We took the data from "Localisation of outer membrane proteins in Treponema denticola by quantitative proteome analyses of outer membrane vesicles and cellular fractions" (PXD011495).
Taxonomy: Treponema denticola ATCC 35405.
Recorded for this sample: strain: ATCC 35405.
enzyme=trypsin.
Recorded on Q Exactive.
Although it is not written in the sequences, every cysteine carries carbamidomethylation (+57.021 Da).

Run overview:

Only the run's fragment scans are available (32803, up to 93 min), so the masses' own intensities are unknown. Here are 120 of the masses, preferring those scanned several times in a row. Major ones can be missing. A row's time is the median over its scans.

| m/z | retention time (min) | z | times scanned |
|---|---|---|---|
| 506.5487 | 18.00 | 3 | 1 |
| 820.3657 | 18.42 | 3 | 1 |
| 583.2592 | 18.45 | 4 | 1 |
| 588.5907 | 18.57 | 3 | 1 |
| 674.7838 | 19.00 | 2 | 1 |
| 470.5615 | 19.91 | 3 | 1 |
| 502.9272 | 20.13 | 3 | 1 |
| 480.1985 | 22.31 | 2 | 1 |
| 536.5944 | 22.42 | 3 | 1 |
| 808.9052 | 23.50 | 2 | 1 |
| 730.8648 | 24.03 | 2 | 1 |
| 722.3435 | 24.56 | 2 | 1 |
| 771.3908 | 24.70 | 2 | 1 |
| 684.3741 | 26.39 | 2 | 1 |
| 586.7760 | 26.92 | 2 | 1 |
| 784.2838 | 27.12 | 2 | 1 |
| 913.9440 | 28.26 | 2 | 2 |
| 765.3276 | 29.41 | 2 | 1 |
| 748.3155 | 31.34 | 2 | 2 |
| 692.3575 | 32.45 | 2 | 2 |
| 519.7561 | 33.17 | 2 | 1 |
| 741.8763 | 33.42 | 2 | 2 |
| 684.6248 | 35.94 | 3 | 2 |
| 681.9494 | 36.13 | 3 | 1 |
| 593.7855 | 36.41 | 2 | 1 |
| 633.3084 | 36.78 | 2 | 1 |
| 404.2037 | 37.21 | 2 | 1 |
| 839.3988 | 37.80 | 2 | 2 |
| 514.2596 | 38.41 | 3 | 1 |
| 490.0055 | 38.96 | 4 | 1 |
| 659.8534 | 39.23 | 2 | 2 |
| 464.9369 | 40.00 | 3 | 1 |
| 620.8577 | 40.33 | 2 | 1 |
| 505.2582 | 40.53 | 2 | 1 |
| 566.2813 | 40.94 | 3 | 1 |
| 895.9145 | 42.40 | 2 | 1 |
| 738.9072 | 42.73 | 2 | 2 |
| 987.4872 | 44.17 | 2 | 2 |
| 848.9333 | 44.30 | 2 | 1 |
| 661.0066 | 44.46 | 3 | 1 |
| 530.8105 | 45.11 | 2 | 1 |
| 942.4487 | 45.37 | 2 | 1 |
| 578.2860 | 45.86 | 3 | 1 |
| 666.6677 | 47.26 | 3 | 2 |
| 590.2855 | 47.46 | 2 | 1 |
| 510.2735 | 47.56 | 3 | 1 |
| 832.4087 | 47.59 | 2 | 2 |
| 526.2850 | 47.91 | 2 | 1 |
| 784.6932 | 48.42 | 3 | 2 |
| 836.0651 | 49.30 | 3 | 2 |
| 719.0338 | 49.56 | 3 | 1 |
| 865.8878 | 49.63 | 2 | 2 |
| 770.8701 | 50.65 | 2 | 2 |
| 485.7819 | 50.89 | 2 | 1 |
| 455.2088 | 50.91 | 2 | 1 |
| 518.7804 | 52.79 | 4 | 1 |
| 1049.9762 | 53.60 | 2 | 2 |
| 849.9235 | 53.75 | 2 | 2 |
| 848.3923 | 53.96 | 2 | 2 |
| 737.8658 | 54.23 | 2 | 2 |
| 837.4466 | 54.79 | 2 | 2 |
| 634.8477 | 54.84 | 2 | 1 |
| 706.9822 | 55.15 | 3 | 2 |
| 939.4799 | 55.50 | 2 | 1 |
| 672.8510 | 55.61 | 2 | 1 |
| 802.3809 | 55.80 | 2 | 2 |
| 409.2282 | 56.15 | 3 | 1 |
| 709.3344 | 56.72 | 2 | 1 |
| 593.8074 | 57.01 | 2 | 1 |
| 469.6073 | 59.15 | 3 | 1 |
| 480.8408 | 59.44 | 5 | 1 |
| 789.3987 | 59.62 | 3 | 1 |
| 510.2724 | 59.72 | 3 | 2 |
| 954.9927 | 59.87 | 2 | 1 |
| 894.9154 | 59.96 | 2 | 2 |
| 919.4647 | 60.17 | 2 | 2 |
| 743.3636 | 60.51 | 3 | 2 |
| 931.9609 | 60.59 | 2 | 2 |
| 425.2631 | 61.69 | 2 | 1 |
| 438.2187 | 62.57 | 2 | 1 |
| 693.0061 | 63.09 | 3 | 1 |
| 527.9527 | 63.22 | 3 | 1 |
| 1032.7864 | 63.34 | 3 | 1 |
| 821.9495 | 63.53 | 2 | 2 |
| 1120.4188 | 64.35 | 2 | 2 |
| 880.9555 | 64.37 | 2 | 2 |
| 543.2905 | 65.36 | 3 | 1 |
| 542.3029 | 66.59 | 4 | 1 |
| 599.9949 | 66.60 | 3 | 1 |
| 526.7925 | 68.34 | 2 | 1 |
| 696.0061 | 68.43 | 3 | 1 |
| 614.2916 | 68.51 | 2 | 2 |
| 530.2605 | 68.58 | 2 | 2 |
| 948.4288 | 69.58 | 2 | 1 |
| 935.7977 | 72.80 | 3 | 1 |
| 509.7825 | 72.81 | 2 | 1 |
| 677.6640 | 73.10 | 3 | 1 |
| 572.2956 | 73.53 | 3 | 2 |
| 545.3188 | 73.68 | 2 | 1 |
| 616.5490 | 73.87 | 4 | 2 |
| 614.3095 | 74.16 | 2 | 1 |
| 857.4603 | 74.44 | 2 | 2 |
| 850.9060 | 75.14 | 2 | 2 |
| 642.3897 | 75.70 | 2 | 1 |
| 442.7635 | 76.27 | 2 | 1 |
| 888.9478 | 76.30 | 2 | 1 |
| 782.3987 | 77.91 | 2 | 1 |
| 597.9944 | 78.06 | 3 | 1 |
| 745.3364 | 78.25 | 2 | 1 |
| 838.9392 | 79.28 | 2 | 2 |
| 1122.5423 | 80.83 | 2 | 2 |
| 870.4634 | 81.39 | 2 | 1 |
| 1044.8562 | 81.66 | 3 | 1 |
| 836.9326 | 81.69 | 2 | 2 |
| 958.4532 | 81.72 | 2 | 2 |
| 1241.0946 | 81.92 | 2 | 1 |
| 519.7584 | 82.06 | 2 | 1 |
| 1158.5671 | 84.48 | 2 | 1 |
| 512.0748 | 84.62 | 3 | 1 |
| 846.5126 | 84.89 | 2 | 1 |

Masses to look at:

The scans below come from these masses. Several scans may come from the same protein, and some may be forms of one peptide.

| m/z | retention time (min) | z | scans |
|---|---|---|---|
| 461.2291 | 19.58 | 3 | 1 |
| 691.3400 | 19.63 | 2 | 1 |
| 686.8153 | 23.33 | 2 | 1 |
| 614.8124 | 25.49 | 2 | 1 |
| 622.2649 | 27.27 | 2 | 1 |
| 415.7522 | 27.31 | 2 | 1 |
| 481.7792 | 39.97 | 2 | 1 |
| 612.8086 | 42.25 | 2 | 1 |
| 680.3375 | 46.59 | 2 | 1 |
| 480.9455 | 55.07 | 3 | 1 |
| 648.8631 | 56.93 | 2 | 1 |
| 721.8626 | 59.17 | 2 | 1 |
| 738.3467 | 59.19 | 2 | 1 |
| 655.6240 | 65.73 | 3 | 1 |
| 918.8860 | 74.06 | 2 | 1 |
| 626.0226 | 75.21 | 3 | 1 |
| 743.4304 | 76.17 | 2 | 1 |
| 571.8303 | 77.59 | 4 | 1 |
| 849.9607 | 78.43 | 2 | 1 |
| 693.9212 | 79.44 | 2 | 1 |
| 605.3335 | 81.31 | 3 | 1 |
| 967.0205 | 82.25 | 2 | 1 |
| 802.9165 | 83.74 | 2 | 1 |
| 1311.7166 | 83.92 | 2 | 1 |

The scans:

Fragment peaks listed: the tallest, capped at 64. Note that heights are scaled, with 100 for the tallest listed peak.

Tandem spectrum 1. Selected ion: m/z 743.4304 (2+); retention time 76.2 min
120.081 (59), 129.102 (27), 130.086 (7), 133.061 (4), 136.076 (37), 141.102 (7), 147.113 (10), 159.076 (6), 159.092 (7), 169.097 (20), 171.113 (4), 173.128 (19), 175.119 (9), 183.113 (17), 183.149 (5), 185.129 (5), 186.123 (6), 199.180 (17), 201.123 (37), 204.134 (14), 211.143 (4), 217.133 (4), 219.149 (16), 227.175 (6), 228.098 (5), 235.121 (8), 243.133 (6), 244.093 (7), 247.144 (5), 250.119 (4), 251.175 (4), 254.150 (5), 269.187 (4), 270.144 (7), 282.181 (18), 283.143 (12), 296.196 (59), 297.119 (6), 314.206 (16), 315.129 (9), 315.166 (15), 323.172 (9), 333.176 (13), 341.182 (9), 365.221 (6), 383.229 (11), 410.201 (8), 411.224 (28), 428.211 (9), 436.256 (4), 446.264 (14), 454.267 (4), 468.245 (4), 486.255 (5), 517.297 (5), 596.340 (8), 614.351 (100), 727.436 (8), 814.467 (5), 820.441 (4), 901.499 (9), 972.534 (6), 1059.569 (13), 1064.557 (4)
Best match: ISLISASSIPALEGK, 0.99
Protein: VWFA domain-containing protein (TDE_2296, Q73KC2)
Annotated peaks:
ion	m/z
y1	147.113
y2	204.134
y3	333.176
y4	446.264
y5	517.297
y6	614.351
y7	727.436
y8	814.467
y9	901.499
y10	972.534
y11	1059.569
b2	201.123
b3	314.206
y1-18	129.102
y1-17	130.086
y2-18	186.123
y3-18	315.166
y6-18	596.340
b2-18	183.113
b3-18	296.196
a2	173.128
PA-28 internal	141.102
SA internal	159.076
PA internal	169.097
IP-28 internal	183.149
AL internal	185.129
LI-28 internal	199.180
IP internal	211.143
LI internal	227.175
LE internal	243.133
IPA internal	282.181
PALE internal	411.224
PALEG internal	468.245

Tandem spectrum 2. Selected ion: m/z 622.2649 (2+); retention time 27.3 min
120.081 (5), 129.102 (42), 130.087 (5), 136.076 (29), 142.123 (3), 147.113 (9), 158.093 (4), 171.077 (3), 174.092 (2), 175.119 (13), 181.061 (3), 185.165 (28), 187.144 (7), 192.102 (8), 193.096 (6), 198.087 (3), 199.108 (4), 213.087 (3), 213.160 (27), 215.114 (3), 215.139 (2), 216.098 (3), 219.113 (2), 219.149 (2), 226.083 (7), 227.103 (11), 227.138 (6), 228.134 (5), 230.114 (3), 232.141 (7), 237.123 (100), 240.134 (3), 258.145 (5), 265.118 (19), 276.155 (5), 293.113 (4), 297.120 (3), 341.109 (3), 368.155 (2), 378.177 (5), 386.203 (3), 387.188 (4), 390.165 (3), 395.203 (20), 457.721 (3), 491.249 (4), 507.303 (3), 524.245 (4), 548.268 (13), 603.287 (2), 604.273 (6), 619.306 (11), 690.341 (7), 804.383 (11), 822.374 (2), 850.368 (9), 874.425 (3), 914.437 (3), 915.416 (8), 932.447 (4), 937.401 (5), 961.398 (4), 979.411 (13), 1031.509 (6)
Best match: TYENDPEYGR, 0.99
Protein: Carboxylesterase, putative (TDE_0187, Q73RA4)
Annotated peaks:
ion	m/z
y1	175.119
y2	232.141
y3	395.203
y4	524.245
y7	850.368
y8	979.411
b2	265.118
y1-17	158.093
y2-17	215.114
y3-17	378.177
y5-18	603.287
y5-17	604.273
y8-18	961.398
a2	237.123
PE-28 internal	199.108
DP internal	213.087
PE internal	227.103
YE internal	293.113
PEY internal	390.165
imm. Y	136.076

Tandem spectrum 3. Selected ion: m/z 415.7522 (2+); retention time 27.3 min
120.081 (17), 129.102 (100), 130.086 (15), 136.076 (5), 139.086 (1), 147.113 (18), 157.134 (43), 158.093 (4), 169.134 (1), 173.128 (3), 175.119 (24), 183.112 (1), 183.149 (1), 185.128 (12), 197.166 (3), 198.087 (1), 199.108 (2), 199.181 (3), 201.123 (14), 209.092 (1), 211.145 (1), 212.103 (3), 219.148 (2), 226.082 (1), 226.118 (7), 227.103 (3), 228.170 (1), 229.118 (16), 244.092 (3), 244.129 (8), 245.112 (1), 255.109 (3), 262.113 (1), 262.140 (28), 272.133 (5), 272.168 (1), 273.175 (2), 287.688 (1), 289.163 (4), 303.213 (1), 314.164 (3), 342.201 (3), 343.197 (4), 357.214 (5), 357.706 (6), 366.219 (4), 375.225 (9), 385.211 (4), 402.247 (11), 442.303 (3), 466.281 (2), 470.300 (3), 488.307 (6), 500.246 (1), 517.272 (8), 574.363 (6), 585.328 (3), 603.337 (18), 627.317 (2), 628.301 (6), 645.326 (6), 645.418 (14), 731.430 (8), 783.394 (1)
Best match: VKDLIDK, 0.99
Protein: Carboxylesterase, putative (TDE_0187, Q73RA4)
Annotated peaks:
ion	m/z
y1	147.113
y2	262.140
y3	375.225
y4	488.307
y5	603.337
y6	731.430
y6(2+)	366.219
b2	228.170
b3	343.197
y1-18	129.102
y1-17	130.086
y2-18	244.129
y2-17	245.112
y3-18	357.214
y4-18	470.300
y5-18	585.328
y6-17(2+)	357.706
b2-17	211.145
DLI internal	342.201

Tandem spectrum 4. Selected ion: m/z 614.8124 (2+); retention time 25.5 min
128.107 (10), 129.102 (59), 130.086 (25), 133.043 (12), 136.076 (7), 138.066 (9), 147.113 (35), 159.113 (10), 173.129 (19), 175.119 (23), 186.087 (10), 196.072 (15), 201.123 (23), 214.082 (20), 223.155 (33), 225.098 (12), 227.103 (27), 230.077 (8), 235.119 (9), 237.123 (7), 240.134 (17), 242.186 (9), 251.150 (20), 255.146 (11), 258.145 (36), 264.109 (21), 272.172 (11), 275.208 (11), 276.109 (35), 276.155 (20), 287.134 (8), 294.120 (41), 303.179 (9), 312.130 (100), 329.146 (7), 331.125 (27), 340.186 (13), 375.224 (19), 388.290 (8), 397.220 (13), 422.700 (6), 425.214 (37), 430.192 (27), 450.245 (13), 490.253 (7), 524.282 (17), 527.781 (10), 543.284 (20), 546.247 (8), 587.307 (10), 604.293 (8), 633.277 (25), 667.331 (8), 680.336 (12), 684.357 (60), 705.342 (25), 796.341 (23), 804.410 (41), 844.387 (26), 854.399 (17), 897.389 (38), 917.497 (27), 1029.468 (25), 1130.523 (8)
Best match: SSHIVTNDVEK, 0.99
Protein: Carboxylesterase, putative (TDE_0187, Q73RA4)
Annotated peaks:
ion	m/z
y1	147.113
y2	276.155
y3	375.224
y4	490.253
y5	604.293
y6	705.342
y7	804.410
y8	917.497
y9(2+)	527.781
b3	312.130
b4	425.214
b5	524.282
b8	854.399
y1-18	129.102
y1-17	130.086
y2-18	258.145
y8-18(2+)	450.245
b3-18	294.120
a4	397.220
NDV internal	329.146
TND internal	331.125
VTND internal	430.192
Apparently also in the isolation window: VTGQCPHFQR, 2+, precursor 615.30. Ions: y1 175.119, b2 201.123, y2 303.179, y4 587.307, y5 684.357, y6 844.387, y8 1029.468, y9 1130.523

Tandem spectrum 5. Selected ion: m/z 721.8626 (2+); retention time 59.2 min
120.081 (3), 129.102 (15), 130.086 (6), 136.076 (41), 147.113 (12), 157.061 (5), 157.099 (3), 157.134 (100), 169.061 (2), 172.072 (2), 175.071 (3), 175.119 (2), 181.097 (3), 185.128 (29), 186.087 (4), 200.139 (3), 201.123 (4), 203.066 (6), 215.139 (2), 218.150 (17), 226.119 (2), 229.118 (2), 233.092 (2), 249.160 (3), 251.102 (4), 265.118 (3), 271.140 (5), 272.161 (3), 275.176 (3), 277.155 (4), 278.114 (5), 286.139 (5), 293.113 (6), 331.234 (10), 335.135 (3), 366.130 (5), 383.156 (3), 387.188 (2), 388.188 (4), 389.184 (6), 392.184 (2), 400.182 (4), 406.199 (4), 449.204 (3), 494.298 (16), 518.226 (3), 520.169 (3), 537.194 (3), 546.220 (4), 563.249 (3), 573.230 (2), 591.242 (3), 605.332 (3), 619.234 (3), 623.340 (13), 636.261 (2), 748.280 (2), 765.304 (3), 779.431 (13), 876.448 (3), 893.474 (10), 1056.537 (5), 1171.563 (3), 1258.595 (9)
Best match: AISDYNGVEYLAK, 0.99
Protein: Carboxylesterase, putative (TDE_0187, Q73RA4)
Annotated peaks:
ion	m/z
y1	147.113
y2	218.150
y3	331.234
y4	494.298
y5	623.340
y7	779.431
y8	893.474
y9	1056.537
y10	1171.563
y11	1258.595
b2	185.128
b3	272.161
b4	387.188
y1-18	129.102
y1-17	130.086
y2-18	200.139
y2-17	201.123
y5-18	605.332
y8-17	876.448
a2	157.134
GV internal	157.099
NG internal	172.072
SD-28 internal	175.071
SD internal	203.066
VE internal	229.118
YL-28 internal	249.160
EY-28 internal	265.118
NGV internal	271.140
YL internal	277.155
YN internal	278.114
GVE internal	286.139
EY internal	293.113
YNG internal	335.135
SDY internal	366.130
EYL-18 internal	388.188
VEY internal	392.184
NGVE internal	400.182
EYL internal	406.199
GVEY internal	449.204
imm. Y	136.076

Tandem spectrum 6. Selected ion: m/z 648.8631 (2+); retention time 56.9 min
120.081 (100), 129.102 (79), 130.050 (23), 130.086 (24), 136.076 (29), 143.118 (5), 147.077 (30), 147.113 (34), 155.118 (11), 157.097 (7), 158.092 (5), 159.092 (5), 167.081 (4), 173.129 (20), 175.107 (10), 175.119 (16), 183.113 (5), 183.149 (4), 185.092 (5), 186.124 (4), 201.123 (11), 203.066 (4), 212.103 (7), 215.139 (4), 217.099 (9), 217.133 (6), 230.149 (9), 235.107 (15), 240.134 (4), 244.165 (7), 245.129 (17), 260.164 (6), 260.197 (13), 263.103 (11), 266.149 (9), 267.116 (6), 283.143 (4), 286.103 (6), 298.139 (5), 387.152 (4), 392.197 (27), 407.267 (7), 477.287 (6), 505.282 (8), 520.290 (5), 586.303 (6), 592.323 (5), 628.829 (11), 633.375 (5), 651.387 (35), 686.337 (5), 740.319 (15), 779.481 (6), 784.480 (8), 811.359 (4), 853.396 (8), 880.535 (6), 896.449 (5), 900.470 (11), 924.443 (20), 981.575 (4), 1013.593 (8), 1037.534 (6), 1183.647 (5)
Best match: LSDTTKPFFLK, 0.99
Protein: Carboxylesterase, putative (TDE_0187, Q73RA4)
Annotated peaks:
ion	m/z
y1	147.113
y2	260.197
y3	407.267
y5	651.387
y6	779.481
y7	880.535
y8	981.575
y10	1183.647
y10(2+)	592.323
b2	201.123
b9	1037.534
y1-18	129.102
y1-17	130.086
b2-18	183.113
b3-18	298.139
a2	173.129
PFF internal	392.197
PFFL internal	505.282
KPFF internal	520.290
imm. F	120.081

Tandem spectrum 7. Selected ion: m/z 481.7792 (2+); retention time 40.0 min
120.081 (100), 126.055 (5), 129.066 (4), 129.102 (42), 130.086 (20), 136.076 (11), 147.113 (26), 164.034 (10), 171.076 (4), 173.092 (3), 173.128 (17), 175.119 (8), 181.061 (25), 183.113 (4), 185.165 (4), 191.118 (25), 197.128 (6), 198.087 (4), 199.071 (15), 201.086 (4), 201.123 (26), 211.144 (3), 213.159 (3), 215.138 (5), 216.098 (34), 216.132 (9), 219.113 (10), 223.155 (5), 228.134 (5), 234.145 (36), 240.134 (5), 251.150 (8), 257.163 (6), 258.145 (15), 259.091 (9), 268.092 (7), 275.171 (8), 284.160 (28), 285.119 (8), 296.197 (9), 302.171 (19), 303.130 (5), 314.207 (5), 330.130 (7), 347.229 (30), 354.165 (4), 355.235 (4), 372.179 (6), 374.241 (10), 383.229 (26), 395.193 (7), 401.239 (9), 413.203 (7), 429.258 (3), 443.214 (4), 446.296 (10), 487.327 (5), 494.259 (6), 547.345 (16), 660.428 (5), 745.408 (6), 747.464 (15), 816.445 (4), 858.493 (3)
Best match: SQSLTVLSK, 0.99
Protein: Carboxylesterase, putative (TDE_0187, Q73RA4)
Annotated peaks:
ion	m/z
y1	147.113
y2	234.145
y3	347.229
y4	446.296
y5	547.345
y6	660.428
y7	747.464
b2	216.098
b3	303.130
b8	816.445
y1-18	129.102
y1-17	130.086
y2-18	216.132
y4-17(2+)	215.138
y8-17	858.493
y8-18(2+)	429.258
b2-18	198.087
b2-17	199.071
b3-18	285.119
SLT-18 internal	284.160
LTV-18 internal	296.197
SLT internal	302.171
LTV internal	314.207
SLTV internal	401.239

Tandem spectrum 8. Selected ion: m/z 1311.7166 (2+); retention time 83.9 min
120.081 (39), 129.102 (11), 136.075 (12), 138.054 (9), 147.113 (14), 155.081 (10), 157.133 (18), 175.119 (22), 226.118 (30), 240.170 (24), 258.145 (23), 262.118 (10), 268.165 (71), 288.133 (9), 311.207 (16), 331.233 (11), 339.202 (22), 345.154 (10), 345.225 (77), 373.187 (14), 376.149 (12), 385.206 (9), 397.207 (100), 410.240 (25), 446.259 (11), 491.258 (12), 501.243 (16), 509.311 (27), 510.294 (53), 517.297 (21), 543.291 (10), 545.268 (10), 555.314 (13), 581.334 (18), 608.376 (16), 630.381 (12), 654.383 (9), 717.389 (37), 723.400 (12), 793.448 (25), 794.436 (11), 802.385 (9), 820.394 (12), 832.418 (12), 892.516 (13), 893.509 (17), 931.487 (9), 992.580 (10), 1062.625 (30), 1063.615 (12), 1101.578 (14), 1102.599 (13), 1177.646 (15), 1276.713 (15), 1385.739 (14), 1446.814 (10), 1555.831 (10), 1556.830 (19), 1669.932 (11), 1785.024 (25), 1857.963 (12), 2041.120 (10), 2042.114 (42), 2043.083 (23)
Best match: SGLFGGFTAPAGIAVVDGLVYIADAIK, 0.99
Protein: VWFA domain-containing protein (TDE_2296, Q73KC2)
Annotated peaks:
ion	m/z
y1	147.113
y3	331.233
y4	446.259
y5	517.297
y6	630.381
y7	793.448
y8	892.516
y10	1062.625
y11	1177.646
y12	1276.713
y14	1446.814
y18	1785.024
b3	258.145
y1-18	129.102
y17-18	1669.932
b6-18	501.243
b9-18	820.394
PAG internal	226.118
FGG internal	262.118
PAGI internal	339.202
AVVD internal	385.206
PAGIA internal	410.240
PAGIAV internal	509.311
imm. F	120.081
imm. Y	136.075

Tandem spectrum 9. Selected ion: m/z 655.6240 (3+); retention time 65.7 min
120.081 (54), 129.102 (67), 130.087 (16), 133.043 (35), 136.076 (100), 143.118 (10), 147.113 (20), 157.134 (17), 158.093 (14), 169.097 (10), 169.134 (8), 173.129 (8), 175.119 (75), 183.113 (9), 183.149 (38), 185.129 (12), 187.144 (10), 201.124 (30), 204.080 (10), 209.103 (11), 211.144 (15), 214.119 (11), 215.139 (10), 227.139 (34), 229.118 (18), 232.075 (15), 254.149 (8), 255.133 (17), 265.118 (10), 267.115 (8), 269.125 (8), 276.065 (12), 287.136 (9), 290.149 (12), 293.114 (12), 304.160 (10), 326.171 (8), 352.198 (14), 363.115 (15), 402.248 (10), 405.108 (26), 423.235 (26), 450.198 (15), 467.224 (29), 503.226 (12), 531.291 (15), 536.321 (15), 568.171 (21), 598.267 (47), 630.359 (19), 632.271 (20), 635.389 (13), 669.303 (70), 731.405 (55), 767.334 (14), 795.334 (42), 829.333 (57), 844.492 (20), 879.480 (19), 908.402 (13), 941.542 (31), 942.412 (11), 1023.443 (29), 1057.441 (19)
Best match: KVCDEYIDLCAMYER, 0.99
Protein: Carboxylesterase, putative (TDE_0187, Q73RA4)
Annotated peaks:
ion	m/z
y1	175.119
y2	304.160
y3	467.224
y4	598.267
y5	669.303
y6	829.333
y7	942.412
y8	1057.441
b4	503.226
b5	632.271
b6	795.334
b8	1023.443
y1-17	158.093
y2-17	287.136
y3-17	450.198
b2-17	211.144
a6	767.334
ID-28 internal	201.124
CA-28 internal	204.080
ID internal	229.118
CA internal	232.075
EY-28 internal	265.118
CD internal	276.065
EY internal	293.114
CAM internal	363.115
CDE internal	405.108
CDEY internal	568.171
imm. C(cam)	133.043
imm. Y	136.076

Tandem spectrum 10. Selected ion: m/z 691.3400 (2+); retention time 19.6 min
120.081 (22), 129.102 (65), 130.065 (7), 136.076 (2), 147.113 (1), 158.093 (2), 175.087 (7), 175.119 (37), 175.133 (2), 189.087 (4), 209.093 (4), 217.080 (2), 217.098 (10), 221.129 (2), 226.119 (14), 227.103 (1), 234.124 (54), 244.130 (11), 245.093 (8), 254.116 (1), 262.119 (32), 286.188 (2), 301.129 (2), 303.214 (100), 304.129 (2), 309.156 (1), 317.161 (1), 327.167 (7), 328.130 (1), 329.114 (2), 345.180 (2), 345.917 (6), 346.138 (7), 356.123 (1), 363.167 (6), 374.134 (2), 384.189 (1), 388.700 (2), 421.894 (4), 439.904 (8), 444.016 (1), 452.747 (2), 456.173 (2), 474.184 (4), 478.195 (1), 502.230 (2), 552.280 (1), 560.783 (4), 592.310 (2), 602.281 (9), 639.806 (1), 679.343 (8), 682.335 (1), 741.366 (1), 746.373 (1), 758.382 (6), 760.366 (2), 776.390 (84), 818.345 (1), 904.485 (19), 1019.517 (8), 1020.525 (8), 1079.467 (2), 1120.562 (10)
Best match: NFTDKPSSSDKR, 0.99
Protein: VWFA domain-containing protein (TDE_2296, Q73KC2)
Annotated peaks:
ion	m/z
y1	175.119
y2	303.214
y5	592.310
y6	679.343
y7	776.390
y7(2+)	388.700
y8	904.485
y8(2+)	452.747
y9	1019.517
y10	1120.562
y10(2+)	560.783
b2	262.119
b3	363.167
b4	478.195
b10	1079.467
y1-17	158.093
y2-17	286.188
y7-18	758.382
b2-17	245.093
b3-17	346.138
a2	234.124
parent-18(2+)	682.335
DK internal	244.130
TDK-18 internal	327.167
TDK internal	345.180
PSSSD internal	474.184
PSSSDK internal	602.281
imm. F	120.081
y9 13C	1020.525

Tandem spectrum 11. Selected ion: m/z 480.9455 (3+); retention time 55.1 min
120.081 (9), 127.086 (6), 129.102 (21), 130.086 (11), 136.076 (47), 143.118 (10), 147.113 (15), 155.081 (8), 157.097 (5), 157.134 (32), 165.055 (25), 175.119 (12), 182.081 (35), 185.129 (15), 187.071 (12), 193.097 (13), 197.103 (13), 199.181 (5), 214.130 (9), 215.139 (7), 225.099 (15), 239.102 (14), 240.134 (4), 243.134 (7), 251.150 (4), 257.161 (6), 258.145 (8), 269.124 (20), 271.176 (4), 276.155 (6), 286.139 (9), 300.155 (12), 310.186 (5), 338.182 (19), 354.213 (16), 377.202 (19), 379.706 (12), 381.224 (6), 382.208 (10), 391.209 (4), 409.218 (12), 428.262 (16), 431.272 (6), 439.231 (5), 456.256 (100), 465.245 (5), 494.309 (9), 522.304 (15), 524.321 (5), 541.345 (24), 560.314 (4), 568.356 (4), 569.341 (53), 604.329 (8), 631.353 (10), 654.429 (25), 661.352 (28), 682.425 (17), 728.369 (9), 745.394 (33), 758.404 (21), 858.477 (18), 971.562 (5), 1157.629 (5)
Best match: LAVGELINAEQKR, 0.99
Protein: VWFA domain-containing protein (TDE_2296, Q73KC2)
Annotated peaks:
ion	m/z
y1	175.119
y3	431.272
y4	560.314
y5	631.353
y6	745.394
y7	858.477
y8	971.562
y10	1157.629
b2	185.129
y6-17	728.369
a2	157.134
Apparently also in the isolation window: GRIEILPGGGITEK, 3+, precursor 480.61. Ions: y1 147.113, b2 214.130, y2 276.155, y3 377.202, b4 456.256, b5 569.341, y6 604.329, y7 661.352, b6 682.425, y8 758.404

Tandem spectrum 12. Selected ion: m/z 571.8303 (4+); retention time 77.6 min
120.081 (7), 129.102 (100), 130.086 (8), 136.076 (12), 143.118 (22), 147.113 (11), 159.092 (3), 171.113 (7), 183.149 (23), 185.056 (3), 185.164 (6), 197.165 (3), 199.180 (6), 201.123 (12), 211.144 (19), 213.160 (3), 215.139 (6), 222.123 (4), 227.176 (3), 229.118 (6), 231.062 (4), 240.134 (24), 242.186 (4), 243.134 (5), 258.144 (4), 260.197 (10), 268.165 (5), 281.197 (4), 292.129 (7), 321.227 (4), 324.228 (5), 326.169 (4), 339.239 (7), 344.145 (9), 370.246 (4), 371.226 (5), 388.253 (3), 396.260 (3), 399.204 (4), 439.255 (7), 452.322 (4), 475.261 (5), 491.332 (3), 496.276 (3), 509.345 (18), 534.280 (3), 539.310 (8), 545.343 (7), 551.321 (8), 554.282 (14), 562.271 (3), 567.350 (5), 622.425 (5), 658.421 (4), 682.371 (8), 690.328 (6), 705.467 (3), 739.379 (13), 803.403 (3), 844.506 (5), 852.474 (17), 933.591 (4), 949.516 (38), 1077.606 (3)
Best match: GLKPLIDDIIEKPLGMYQLK, 0.99
Protein: VWFA domain-containing protein (TDE_2296, Q73KC2)
Annotated peaks:
ion	m/z
y1	147.113
y2	260.197
y3	388.253
y4	551.321
y6	739.379
y8	949.516
y8(2+)	475.261
y9	1077.606
y9(2+)	539.310
b2	171.113
b4	396.260
b5	509.345
b6	622.425
b8	852.474
y1-18	129.102
y1-17	130.086
y2-18	242.186
y3-18	370.246
y3-17	371.226
b3-18	281.197
b5-18	491.332
a2	143.118
PLG internal	268.165
PLI internal	324.228
LKP internal	339.239
IDD internal	344.145
PLGM internal	399.204
PLID internal	439.255
LKPL internal	452.322
PLIDD internal	554.282
PLGMY internal	562.271
PLGMYQ internal	690.328
imm. Y	136.076

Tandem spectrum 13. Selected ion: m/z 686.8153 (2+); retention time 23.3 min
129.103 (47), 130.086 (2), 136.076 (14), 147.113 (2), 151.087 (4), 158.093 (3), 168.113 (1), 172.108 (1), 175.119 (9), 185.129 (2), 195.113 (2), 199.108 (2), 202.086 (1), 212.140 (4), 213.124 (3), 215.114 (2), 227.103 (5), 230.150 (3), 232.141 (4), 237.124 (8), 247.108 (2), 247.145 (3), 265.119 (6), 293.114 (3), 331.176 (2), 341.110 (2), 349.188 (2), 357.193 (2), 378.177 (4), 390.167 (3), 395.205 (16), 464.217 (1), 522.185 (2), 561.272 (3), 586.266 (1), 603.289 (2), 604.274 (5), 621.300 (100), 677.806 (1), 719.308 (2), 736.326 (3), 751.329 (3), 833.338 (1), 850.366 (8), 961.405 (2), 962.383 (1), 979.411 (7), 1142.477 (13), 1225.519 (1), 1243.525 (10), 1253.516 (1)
Best match: KTYENDPEYGR selected as M+1, 0.99
Protein: Carboxylesterase, putative (TDE_0187, Q73RA4)
Annotated peaks:
ion	m/z
y1	175.119
y2	232.141
y3	395.205
y5	621.300
y6	736.326
y7	850.366
y8	979.411
y9	1142.477
y10	1243.525
b2	230.150
b6	751.329
y1-17	158.093
y2-17	215.114
y3-17	378.177
y5-18	603.289
y5-17	604.274
y6-17	719.308
y7-17	833.338
y8-18	961.405
y8-17	962.383
y10-18	1225.519
b2-18	212.140
b2-17	213.124
parent-17(2+)	677.806
PE-28 internal	199.108
PE internal	227.103
TY-28 internal	237.124
TY-18 internal	247.108
TY internal	265.119
YE internal	293.114
PEY internal	390.167
YEND internal	522.185
imm. Y	136.076

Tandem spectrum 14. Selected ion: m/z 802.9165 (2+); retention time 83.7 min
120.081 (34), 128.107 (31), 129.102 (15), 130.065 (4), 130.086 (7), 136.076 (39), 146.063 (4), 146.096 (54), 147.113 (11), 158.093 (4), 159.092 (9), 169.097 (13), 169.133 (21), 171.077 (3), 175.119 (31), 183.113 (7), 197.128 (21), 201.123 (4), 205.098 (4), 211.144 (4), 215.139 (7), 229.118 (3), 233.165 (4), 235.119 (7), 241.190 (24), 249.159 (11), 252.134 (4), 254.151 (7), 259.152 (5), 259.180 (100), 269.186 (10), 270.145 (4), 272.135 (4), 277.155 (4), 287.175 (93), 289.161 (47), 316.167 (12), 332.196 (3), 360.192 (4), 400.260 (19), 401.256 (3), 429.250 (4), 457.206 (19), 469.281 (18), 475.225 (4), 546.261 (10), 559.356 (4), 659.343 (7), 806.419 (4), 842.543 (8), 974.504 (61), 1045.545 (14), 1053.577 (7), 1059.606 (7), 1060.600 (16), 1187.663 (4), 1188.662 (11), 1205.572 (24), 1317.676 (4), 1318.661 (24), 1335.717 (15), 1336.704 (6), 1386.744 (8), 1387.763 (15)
Best match: (+26.02)-IFLCAPAFIAADNR, 0.80
Protein: Carboxylesterase, putative (TDE_0187, Q73RA4), if the peptide is right
Annotated peaks:
ion	m/z
y1	175.119
y2	289.161
y4	475.225
y5	546.261
y6	659.343
y7	806.419
y9	974.504
y10	1045.545
y11	1205.572
y12	1318.661
b2	287.175
b3	400.260
y1-17	158.093
y2-17	272.135
a2	259.180
AP internal	169.097
PAF internal	316.167
AFI internal	332.196
PAFI internal	429.250
imm. F	120.081

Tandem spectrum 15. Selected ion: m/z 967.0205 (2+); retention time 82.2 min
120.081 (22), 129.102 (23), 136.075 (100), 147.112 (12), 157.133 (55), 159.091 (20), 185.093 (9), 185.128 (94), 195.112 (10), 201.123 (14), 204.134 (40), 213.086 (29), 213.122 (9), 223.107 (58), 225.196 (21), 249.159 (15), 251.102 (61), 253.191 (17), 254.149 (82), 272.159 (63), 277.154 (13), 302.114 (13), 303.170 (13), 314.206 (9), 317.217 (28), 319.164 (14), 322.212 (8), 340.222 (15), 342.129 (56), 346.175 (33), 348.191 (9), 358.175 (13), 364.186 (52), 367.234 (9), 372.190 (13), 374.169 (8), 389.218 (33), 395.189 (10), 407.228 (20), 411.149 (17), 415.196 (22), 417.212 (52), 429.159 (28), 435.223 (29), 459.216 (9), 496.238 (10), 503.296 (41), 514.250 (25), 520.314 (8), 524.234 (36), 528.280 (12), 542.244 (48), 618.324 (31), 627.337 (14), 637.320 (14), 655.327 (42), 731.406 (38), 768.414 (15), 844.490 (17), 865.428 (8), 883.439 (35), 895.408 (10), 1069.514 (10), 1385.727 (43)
Best match: ALSYLPDESLILDWLGK, 0.99
Protein: VWFA domain-containing protein (TDE_2296, Q73KC2)
Annotated peaks:
ion	m/z
y1	147.112
y2	204.134
y3	317.217
y4	503.296
y5	618.324
y6	731.406
y7	844.490
y12	1385.727
b2	185.128
b3	272.159
b4	435.223
y1-18	129.102
b3-18	254.149
b4-18	417.212
a2	157.133
a4	407.228
PD-28 internal	185.093
LS internal	201.123
PD internal	213.086
SY-28 internal	223.107
YL-28 internal	249.159
SY internal	251.102
YL internal	277.154
DW internal	302.114
SLI internal	314.206
PDE internal	342.129
LSY-18 internal	346.175
LSY internal	364.186
LDW internal	415.196
PDES internal	429.159
ILDW internal	528.280
PDESL internal	542.244
PDESLI internal	655.327
imm. Y	136.075
imm. W	159.091

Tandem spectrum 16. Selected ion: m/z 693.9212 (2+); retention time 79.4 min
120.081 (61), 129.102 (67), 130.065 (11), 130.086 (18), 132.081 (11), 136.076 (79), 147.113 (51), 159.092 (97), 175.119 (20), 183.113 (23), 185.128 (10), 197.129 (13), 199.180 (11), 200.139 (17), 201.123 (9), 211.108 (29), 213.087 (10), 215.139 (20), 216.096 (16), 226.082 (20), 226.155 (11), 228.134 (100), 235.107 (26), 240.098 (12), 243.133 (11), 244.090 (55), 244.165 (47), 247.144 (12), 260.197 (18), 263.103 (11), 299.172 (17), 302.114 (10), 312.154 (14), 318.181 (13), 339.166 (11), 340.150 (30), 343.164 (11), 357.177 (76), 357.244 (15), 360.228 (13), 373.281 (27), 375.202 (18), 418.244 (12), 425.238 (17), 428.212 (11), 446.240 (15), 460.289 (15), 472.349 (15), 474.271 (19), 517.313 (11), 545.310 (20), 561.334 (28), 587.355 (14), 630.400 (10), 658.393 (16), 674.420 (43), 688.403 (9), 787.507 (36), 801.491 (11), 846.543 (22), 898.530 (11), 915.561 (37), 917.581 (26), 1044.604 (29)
Best match: INELAGGLFVLIK, 0.99
Protein: VWFA domain-containing protein (TDE_2296, Q73KC2)
Annotated peaks:
ion	m/z
y1	147.113
y2	260.197
y3	373.281
y4	472.349
y8	846.543
y9	917.581
b2	228.134
b3	357.177
y1-18	129.102
y1-17	130.086
b2-17	211.108
b3-18	339.166
b3-17	340.150
a2	200.139
LAGG internal	299.172
GLF internal	318.181
LFV internal	360.228
GGLF internal	375.202
NELA internal	428.212
imm. F	120.081

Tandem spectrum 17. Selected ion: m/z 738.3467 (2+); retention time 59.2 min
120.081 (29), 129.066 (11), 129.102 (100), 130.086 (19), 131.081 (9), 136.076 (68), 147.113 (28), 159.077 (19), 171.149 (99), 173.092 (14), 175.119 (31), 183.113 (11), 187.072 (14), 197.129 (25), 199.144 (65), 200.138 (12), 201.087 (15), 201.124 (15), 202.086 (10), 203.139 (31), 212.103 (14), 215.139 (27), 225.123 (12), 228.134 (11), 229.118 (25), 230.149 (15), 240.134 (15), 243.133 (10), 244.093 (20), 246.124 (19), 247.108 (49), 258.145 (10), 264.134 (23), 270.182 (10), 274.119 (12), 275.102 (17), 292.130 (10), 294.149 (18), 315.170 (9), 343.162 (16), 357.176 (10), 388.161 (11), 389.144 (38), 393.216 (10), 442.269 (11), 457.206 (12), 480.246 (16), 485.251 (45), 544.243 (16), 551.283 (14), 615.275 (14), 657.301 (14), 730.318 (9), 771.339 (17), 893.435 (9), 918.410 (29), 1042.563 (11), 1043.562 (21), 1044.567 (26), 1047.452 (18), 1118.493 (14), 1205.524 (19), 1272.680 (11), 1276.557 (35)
Best match: QYNLNDLASYM(+15.99)K, 0.99
Protein: VWFA domain-containing protein (TDE_2296, Q73KC2)
Annotated peaks:
ion	m/z
y1	147.113
y2	294.149
y3	457.206
y4	544.243
y5	615.275
b2	292.130
y1-18	129.102
y1-17	130.086
y2-64	230.149
y3-64	393.216
y4-64	480.246
y5-64	551.283
y8-64	893.435
b2-18	274.119
b2-17	275.102
b3-18	388.161
b3-17	389.144
b6-18	730.318
a2	264.134
LND internal	343.162
imm. Y	136.076

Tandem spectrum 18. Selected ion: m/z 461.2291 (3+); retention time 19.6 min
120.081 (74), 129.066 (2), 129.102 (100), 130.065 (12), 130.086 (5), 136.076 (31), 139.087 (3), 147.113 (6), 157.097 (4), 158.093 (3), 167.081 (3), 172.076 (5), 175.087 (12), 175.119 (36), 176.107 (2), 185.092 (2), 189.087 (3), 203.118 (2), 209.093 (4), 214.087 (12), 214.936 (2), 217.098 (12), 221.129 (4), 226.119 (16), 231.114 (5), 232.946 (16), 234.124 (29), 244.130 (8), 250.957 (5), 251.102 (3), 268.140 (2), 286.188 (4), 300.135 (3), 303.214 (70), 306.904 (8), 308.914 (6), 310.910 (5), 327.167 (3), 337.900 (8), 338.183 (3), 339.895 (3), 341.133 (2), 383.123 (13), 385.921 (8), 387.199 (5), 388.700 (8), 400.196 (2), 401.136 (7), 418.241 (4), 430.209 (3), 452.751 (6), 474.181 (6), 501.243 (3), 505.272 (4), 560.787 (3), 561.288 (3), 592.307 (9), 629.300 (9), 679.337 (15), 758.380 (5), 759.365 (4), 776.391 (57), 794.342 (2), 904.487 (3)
Same neutral mass as scan 10, in a different charge state and at about the same time. Shared peaks include scan 10's y2, y5, y6, y7, y7(2+), y8, y8(2+) and y10(2+).
Best match: NFTDKPSSSDKR, 0.99
Protein: VWFA domain-containing protein (TDE_2296, Q73KC2)
Annotated peaks:
ion	m/z
y1	175.119
y2	303.214
y3	418.241
y4	505.272
y5	592.307
y6	679.337
y7	776.391
y7(2+)	388.700
y8	904.487
y8(2+)	452.751
y10(2+)	560.787
y1-17	158.093
y2-17	286.188
y7-18	758.380
y7-17	759.365
a2	234.124
PS-28 internal	157.097
PS-18 internal	167.081
PS internal	185.092
DK internal	244.130
PSSSD internal	474.181
imm. F	120.081
y10(2+) 13C	561.288

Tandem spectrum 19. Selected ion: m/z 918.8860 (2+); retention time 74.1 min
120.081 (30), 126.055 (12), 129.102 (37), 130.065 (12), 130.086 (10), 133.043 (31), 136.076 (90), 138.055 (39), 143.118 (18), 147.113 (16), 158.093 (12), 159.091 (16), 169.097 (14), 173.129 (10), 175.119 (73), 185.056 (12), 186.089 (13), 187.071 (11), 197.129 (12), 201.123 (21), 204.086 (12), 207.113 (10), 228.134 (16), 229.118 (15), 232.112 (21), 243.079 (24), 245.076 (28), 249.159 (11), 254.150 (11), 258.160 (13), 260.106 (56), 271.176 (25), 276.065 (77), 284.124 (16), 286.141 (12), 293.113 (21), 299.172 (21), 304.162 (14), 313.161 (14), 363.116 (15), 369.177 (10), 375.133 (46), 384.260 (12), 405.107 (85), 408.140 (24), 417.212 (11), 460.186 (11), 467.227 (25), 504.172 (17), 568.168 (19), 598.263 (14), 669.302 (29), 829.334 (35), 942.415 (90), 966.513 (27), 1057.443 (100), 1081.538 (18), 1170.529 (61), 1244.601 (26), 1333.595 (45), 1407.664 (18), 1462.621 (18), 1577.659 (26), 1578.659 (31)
Against scan 9, this peptide measures about 128.09 Da lighter. Shared peaks include that scan's y1, y2, y3, y4, y5, y6, y7 and y8. Shifted by that mass: scan 9's b4 to 375.133 (b3 here), b5 to 504.172 (b4 here).
Best match: VCDEYIDLCAMYER, 0.99
Protein: Carboxylesterase, putative (TDE_0187, Q73RA4)
Annotated peaks:
ion	m/z
y1	175.119
y2	304.162
y3	467.227
y4	598.263
y5	669.302
y6	829.334
y7	942.415
y8	1057.443
y9	1170.529
y10	1333.595
y11	1462.621
y12	1577.659
b2	260.106
b3	375.133
b4	504.172
y1-17	158.093
a2	232.112
ID-28 internal	201.123
ID internal	229.118
DE internal	245.076
CD internal	276.065
EY internal	293.113
CAM internal	363.116
CDE internal	405.107
DEY internal	408.140
DLCA internal	460.186
CDEY internal	568.168
imm. C(cam)	133.043
imm. Y	136.076
y12 13C	1578.659

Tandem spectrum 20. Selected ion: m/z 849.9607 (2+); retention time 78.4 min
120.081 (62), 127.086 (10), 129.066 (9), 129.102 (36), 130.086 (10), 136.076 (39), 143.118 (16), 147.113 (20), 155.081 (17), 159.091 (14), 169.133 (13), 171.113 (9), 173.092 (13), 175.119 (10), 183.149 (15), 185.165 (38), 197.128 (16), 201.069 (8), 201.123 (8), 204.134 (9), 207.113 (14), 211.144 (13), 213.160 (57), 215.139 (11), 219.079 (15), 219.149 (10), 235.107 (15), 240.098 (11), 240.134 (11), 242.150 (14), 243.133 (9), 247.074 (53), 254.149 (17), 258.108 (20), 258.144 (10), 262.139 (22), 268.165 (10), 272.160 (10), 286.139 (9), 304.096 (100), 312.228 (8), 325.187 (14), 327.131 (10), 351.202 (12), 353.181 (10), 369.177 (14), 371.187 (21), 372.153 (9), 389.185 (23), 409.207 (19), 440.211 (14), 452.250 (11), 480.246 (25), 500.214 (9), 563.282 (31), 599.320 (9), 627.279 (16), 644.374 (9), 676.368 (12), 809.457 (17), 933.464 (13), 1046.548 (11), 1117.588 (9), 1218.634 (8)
Best match: IVVFSSAGEPLFTFGK, 0.95
Protein: VWFA domain-containing protein (TDE_2296, Q73KC2)
Annotated peaks:
ion	m/z
y1	147.113
y2	204.134
y3	351.202
y4	452.250
y5	599.320
y7	809.457
b2	213.160
b3	312.228
y1-18	129.102
y1-17	130.086
a2	185.165
AGE-18 internal	240.098
AGE internal	258.108
imm. F	120.081

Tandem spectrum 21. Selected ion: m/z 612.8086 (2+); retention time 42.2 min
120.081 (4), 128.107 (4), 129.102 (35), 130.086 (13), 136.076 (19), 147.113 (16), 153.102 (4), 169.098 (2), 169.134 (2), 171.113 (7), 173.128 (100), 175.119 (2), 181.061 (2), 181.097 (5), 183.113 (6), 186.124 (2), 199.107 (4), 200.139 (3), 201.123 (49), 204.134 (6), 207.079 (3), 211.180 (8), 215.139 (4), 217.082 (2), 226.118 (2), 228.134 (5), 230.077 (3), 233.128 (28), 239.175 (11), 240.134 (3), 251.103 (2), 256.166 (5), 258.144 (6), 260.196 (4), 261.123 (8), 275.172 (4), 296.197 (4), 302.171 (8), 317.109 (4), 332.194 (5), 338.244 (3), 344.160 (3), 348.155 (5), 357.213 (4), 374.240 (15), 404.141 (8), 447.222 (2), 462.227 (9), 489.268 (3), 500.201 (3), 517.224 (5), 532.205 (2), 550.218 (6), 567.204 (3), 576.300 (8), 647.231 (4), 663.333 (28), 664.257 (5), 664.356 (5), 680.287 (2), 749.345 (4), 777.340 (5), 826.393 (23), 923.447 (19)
Best match: SLTPYSSDNIK, 0.99
Protein: VWFA domain-containing protein (TDE_2296, Q73KC2)
Annotated peaks:
ion	m/z
y1	147.113
y2	260.196
y3	374.240
y4	489.268
y5	576.300
y6	663.333
y7	826.393
y8	923.447
y8(2+)	462.227
b2	201.123
b3	302.171
y1-18	129.102
y1-17	130.086
y3-17	357.213
b2-18	183.113
a2	173.128
TP-28 internal	171.113
TP-18 internal	181.097
TP internal	199.107
NI-28 internal	200.139
LT internal	215.139
NI internal	228.134
DN internal	230.077
PY-28 internal	233.128
YS internal	251.103
PY internal	261.123
SDN internal	317.109
PYS internal	348.155
SSDN internal	404.141
PYSSD internal	550.218
PYSSDN internal	664.257
imm. Y	136.076

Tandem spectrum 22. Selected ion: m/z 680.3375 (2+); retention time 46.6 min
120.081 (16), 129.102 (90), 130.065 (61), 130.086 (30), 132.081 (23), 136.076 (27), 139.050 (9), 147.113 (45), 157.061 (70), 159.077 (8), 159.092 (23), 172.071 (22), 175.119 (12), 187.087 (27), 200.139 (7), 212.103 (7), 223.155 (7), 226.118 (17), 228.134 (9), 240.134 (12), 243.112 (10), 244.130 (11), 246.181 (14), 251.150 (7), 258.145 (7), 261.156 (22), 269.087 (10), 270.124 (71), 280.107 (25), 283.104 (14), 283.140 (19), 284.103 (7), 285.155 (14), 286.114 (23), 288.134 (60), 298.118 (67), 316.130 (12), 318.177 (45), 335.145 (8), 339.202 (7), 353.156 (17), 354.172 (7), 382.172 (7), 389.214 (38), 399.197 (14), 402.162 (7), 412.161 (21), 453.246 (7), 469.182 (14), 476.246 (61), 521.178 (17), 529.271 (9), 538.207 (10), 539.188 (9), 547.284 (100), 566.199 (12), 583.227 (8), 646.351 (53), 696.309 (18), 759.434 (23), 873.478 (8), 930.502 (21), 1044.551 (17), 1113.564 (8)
Best match: EWNGNLVASAGNK, 0.99
Protein: VWFA domain-containing protein (TDE_2296, Q73KC2)
Annotated peaks:
ion	m/z
y1	147.113
y2	261.156
y3	318.177
y4	389.214
y5	476.246
y6	547.284
y7	646.351
y8	759.434
y9	873.478
y10	930.502
y11	1044.551
b2	316.130
y1-18	129.102
y1-17	130.086
y2-17	244.130
y6-18	529.271
b2-18	298.118
b3-18	412.161
b4-18	469.182
b5-18	583.227
b6-18	696.309
a2	288.134
AS internal	159.077
NG internal	172.071
NL-28 internal	200.139
NL internal	228.134
VAS-18 internal	240.134
VAS internal	258.145
GNL internal	285.155
NGN internal	286.114
NGNL internal	399.197
imm. W	159.092

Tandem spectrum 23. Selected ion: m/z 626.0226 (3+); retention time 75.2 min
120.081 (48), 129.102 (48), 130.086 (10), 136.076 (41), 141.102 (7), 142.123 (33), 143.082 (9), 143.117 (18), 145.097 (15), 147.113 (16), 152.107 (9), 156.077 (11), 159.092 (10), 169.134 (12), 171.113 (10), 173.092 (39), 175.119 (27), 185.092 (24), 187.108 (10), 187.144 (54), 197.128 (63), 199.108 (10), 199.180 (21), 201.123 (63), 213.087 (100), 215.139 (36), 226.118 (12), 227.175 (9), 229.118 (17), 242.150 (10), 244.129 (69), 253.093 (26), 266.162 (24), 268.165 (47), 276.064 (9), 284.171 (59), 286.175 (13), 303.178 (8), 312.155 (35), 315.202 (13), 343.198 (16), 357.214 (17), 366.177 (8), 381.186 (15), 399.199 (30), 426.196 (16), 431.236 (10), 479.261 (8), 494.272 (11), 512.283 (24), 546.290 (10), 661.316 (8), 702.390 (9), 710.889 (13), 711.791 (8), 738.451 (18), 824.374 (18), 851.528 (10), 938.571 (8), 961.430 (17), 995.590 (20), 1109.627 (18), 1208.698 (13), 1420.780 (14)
Best match: ITAAVPDVNGSLLLIDHK, 0.99
Protein: VWFA domain-containing protein (TDE_2296, Q73KC2)
Annotated peaks:
ion	m/z
y1	147.113
y2	284.171
y3	399.199
y4	512.283
y6	738.451
y7	851.528
y8	938.571
y9	995.590
y10	1109.627
y11	1208.698
y13	1420.780
y13(2+)	710.889
b2	215.139
b3	286.175
b4	357.214
y1-18	129.102
y1-17	130.086
y2-18	266.162
y3-18	381.186
y4-18	494.272
b2-18	197.128
b3-18	268.165
a2	187.144
TAA-18 internal	226.118
AAV internal	242.150
TAA internal	244.129
VPD internal	312.155
TAAV internal	343.198
IDH internal	366.177
PDVN internal	426.196
LIDH internal	479.261

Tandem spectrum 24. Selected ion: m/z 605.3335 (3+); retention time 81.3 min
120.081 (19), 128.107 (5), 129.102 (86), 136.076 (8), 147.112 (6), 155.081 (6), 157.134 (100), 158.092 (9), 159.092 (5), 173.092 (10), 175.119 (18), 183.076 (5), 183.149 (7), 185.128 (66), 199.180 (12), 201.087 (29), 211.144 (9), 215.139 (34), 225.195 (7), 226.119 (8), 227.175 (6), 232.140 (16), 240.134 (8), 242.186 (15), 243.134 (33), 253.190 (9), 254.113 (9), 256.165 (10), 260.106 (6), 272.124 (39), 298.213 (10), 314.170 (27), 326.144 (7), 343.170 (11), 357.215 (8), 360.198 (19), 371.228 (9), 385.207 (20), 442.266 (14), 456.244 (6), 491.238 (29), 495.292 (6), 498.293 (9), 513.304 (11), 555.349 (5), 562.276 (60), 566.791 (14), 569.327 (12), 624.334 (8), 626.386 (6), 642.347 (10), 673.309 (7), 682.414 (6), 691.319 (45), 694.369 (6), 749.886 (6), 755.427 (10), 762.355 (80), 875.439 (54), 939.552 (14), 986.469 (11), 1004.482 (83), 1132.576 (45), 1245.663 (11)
Best match: ALIEAALKEIAEAMQGR, 0.99
Protein: VWFA domain-containing protein (TDE_2296, Q73KC2)
Annotated peaks:
ion	m/z
y1	175.119
y2	232.140
y3	360.198
y4	491.238
y5	562.276
y6	691.319
y7	762.355
y8	875.439
y9	1004.482
y10	1132.576
y10(2+)	566.791
y11	1245.663
y13(2+)	694.369
b2	185.128
b3	298.213
b5	498.293
b6	569.327
b7	682.414
b9	939.552
y1-17	158.092
y3-17	343.170
y6-18	673.309
y9-18	986.469
y14-18(2+)	749.886
a2	157.134
EA-28 internal	173.092
EA-18 internal	183.076
LI-28 internal	199.180
EA internal	201.087
IE-28 internal	215.139
LI internal	227.175
LK internal	242.186
IE internal	243.134
EAA-18 internal	254.113
AAL internal	256.165
MQ internal	260.106
EAA internal	272.124
IEA internal	314.170
LKE internal	371.228
IEAA internal	385.207
ALKE internal	442.266

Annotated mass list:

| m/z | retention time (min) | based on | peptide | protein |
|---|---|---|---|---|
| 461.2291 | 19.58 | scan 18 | NFTDKPSSSDKR | VWFA domain-containing protein (Q73KC2) |
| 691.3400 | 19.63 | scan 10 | NFTDKPSSSDKR | VWFA domain-containing protein (Q73KC2) |
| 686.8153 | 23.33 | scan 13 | KTYENDPEYGR selected as M+1 | Carboxylesterase, putative (Q73RA4) |
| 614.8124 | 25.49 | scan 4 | SSHIVTNDVEK | Carboxylesterase, putative (Q73RA4) |
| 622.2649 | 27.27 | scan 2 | TYENDPEYGR | Carboxylesterase, putative (Q73RA4) |
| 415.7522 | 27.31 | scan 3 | VKDLIDK | Carboxylesterase, putative (Q73RA4) |
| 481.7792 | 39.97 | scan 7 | SQSLTVLSK | Carboxylesterase, putative (Q73RA4) |
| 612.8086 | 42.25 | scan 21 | SLTPYSSDNIK | VWFA domain-containing protein (Q73KC2) |
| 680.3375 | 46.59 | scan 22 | EWNGNLVASAGNK | VWFA domain-containing protein (Q73KC2) |
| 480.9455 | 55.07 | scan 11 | LAVGELINAEQKR | VWFA domain-containing protein (Q73KC2) |
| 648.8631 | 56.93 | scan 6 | LSDTTKPFFLK | Carboxylesterase, putative (Q73RA4) |
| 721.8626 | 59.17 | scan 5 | AISDYNGVEYLAK | Carboxylesterase, putative (Q73RA4) |
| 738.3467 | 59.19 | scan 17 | QYNLNDLASYM(+15.99)K | VWFA domain-containing protein (Q73KC2) |
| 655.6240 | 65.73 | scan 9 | KVCDEYIDLCAMYER | Carboxylesterase, putative (Q73RA4) |
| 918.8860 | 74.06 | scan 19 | VCDEYIDLCAMYER | Carboxylesterase, putative (Q73RA4) |
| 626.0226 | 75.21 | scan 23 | ITAAVPDVNGSLLLIDHK | VWFA domain-containing protein (Q73KC2) |
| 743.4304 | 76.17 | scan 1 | ISLISASSIPALEGK | VWFA domain-containing protein (Q73KC2) |
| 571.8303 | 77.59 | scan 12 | GLKPLIDDIIEKPLGMYQLK | VWFA domain-containing protein (Q73KC2) |
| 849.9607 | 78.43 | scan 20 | IVVFSSAGEPLFTFGK | VWFA domain-containing protein (Q73KC2) |
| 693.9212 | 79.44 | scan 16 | INELAGGLFVLIK | VWFA domain-containing protein (Q73KC2) |
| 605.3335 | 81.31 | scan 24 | ALIEAALKEIAEAMQGR | VWFA domain-containing protein (Q73KC2) |
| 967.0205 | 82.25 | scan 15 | ALSYLPDESLILDWLGK | VWFA domain-containing protein (Q73KC2) |
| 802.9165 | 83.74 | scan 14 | (+26.02)-IFLCAPAFIAADNR (uncertain) | Carboxylesterase, putative (Q73RA4), if the peptide is right |
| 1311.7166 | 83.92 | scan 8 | SGLFGGFTAPAGIAVVDGLVYIADAIK | VWFA domain-containing protein (Q73KC2) |

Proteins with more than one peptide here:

- Scans 1, 8, 10, 11, 12, 15, 16, 17, 18, 20, 21, 22, 23 and 24: 13 peptides of VWFA domain-containing protein (TDE_2296, Q73KC2). These scans cover residues 28-39, 67-83, 123-133, 265-280, 282-308, 338-350, 374-391, 401-413, 486-502, 505-519, 548-560, 577-588 and 627-646 of its 684 residues.
- Scans 2, 3, 4, 5, 6, 7, 9, 13 and 19: 9 peptides of Carboxylesterase, putative (TDE_0187, Q73RA4). These scans cover residues 10-20, 81-95, 152-175, 195-203, 212-218 and 232-242 of its 255 residues. Scan 14 may belong here too.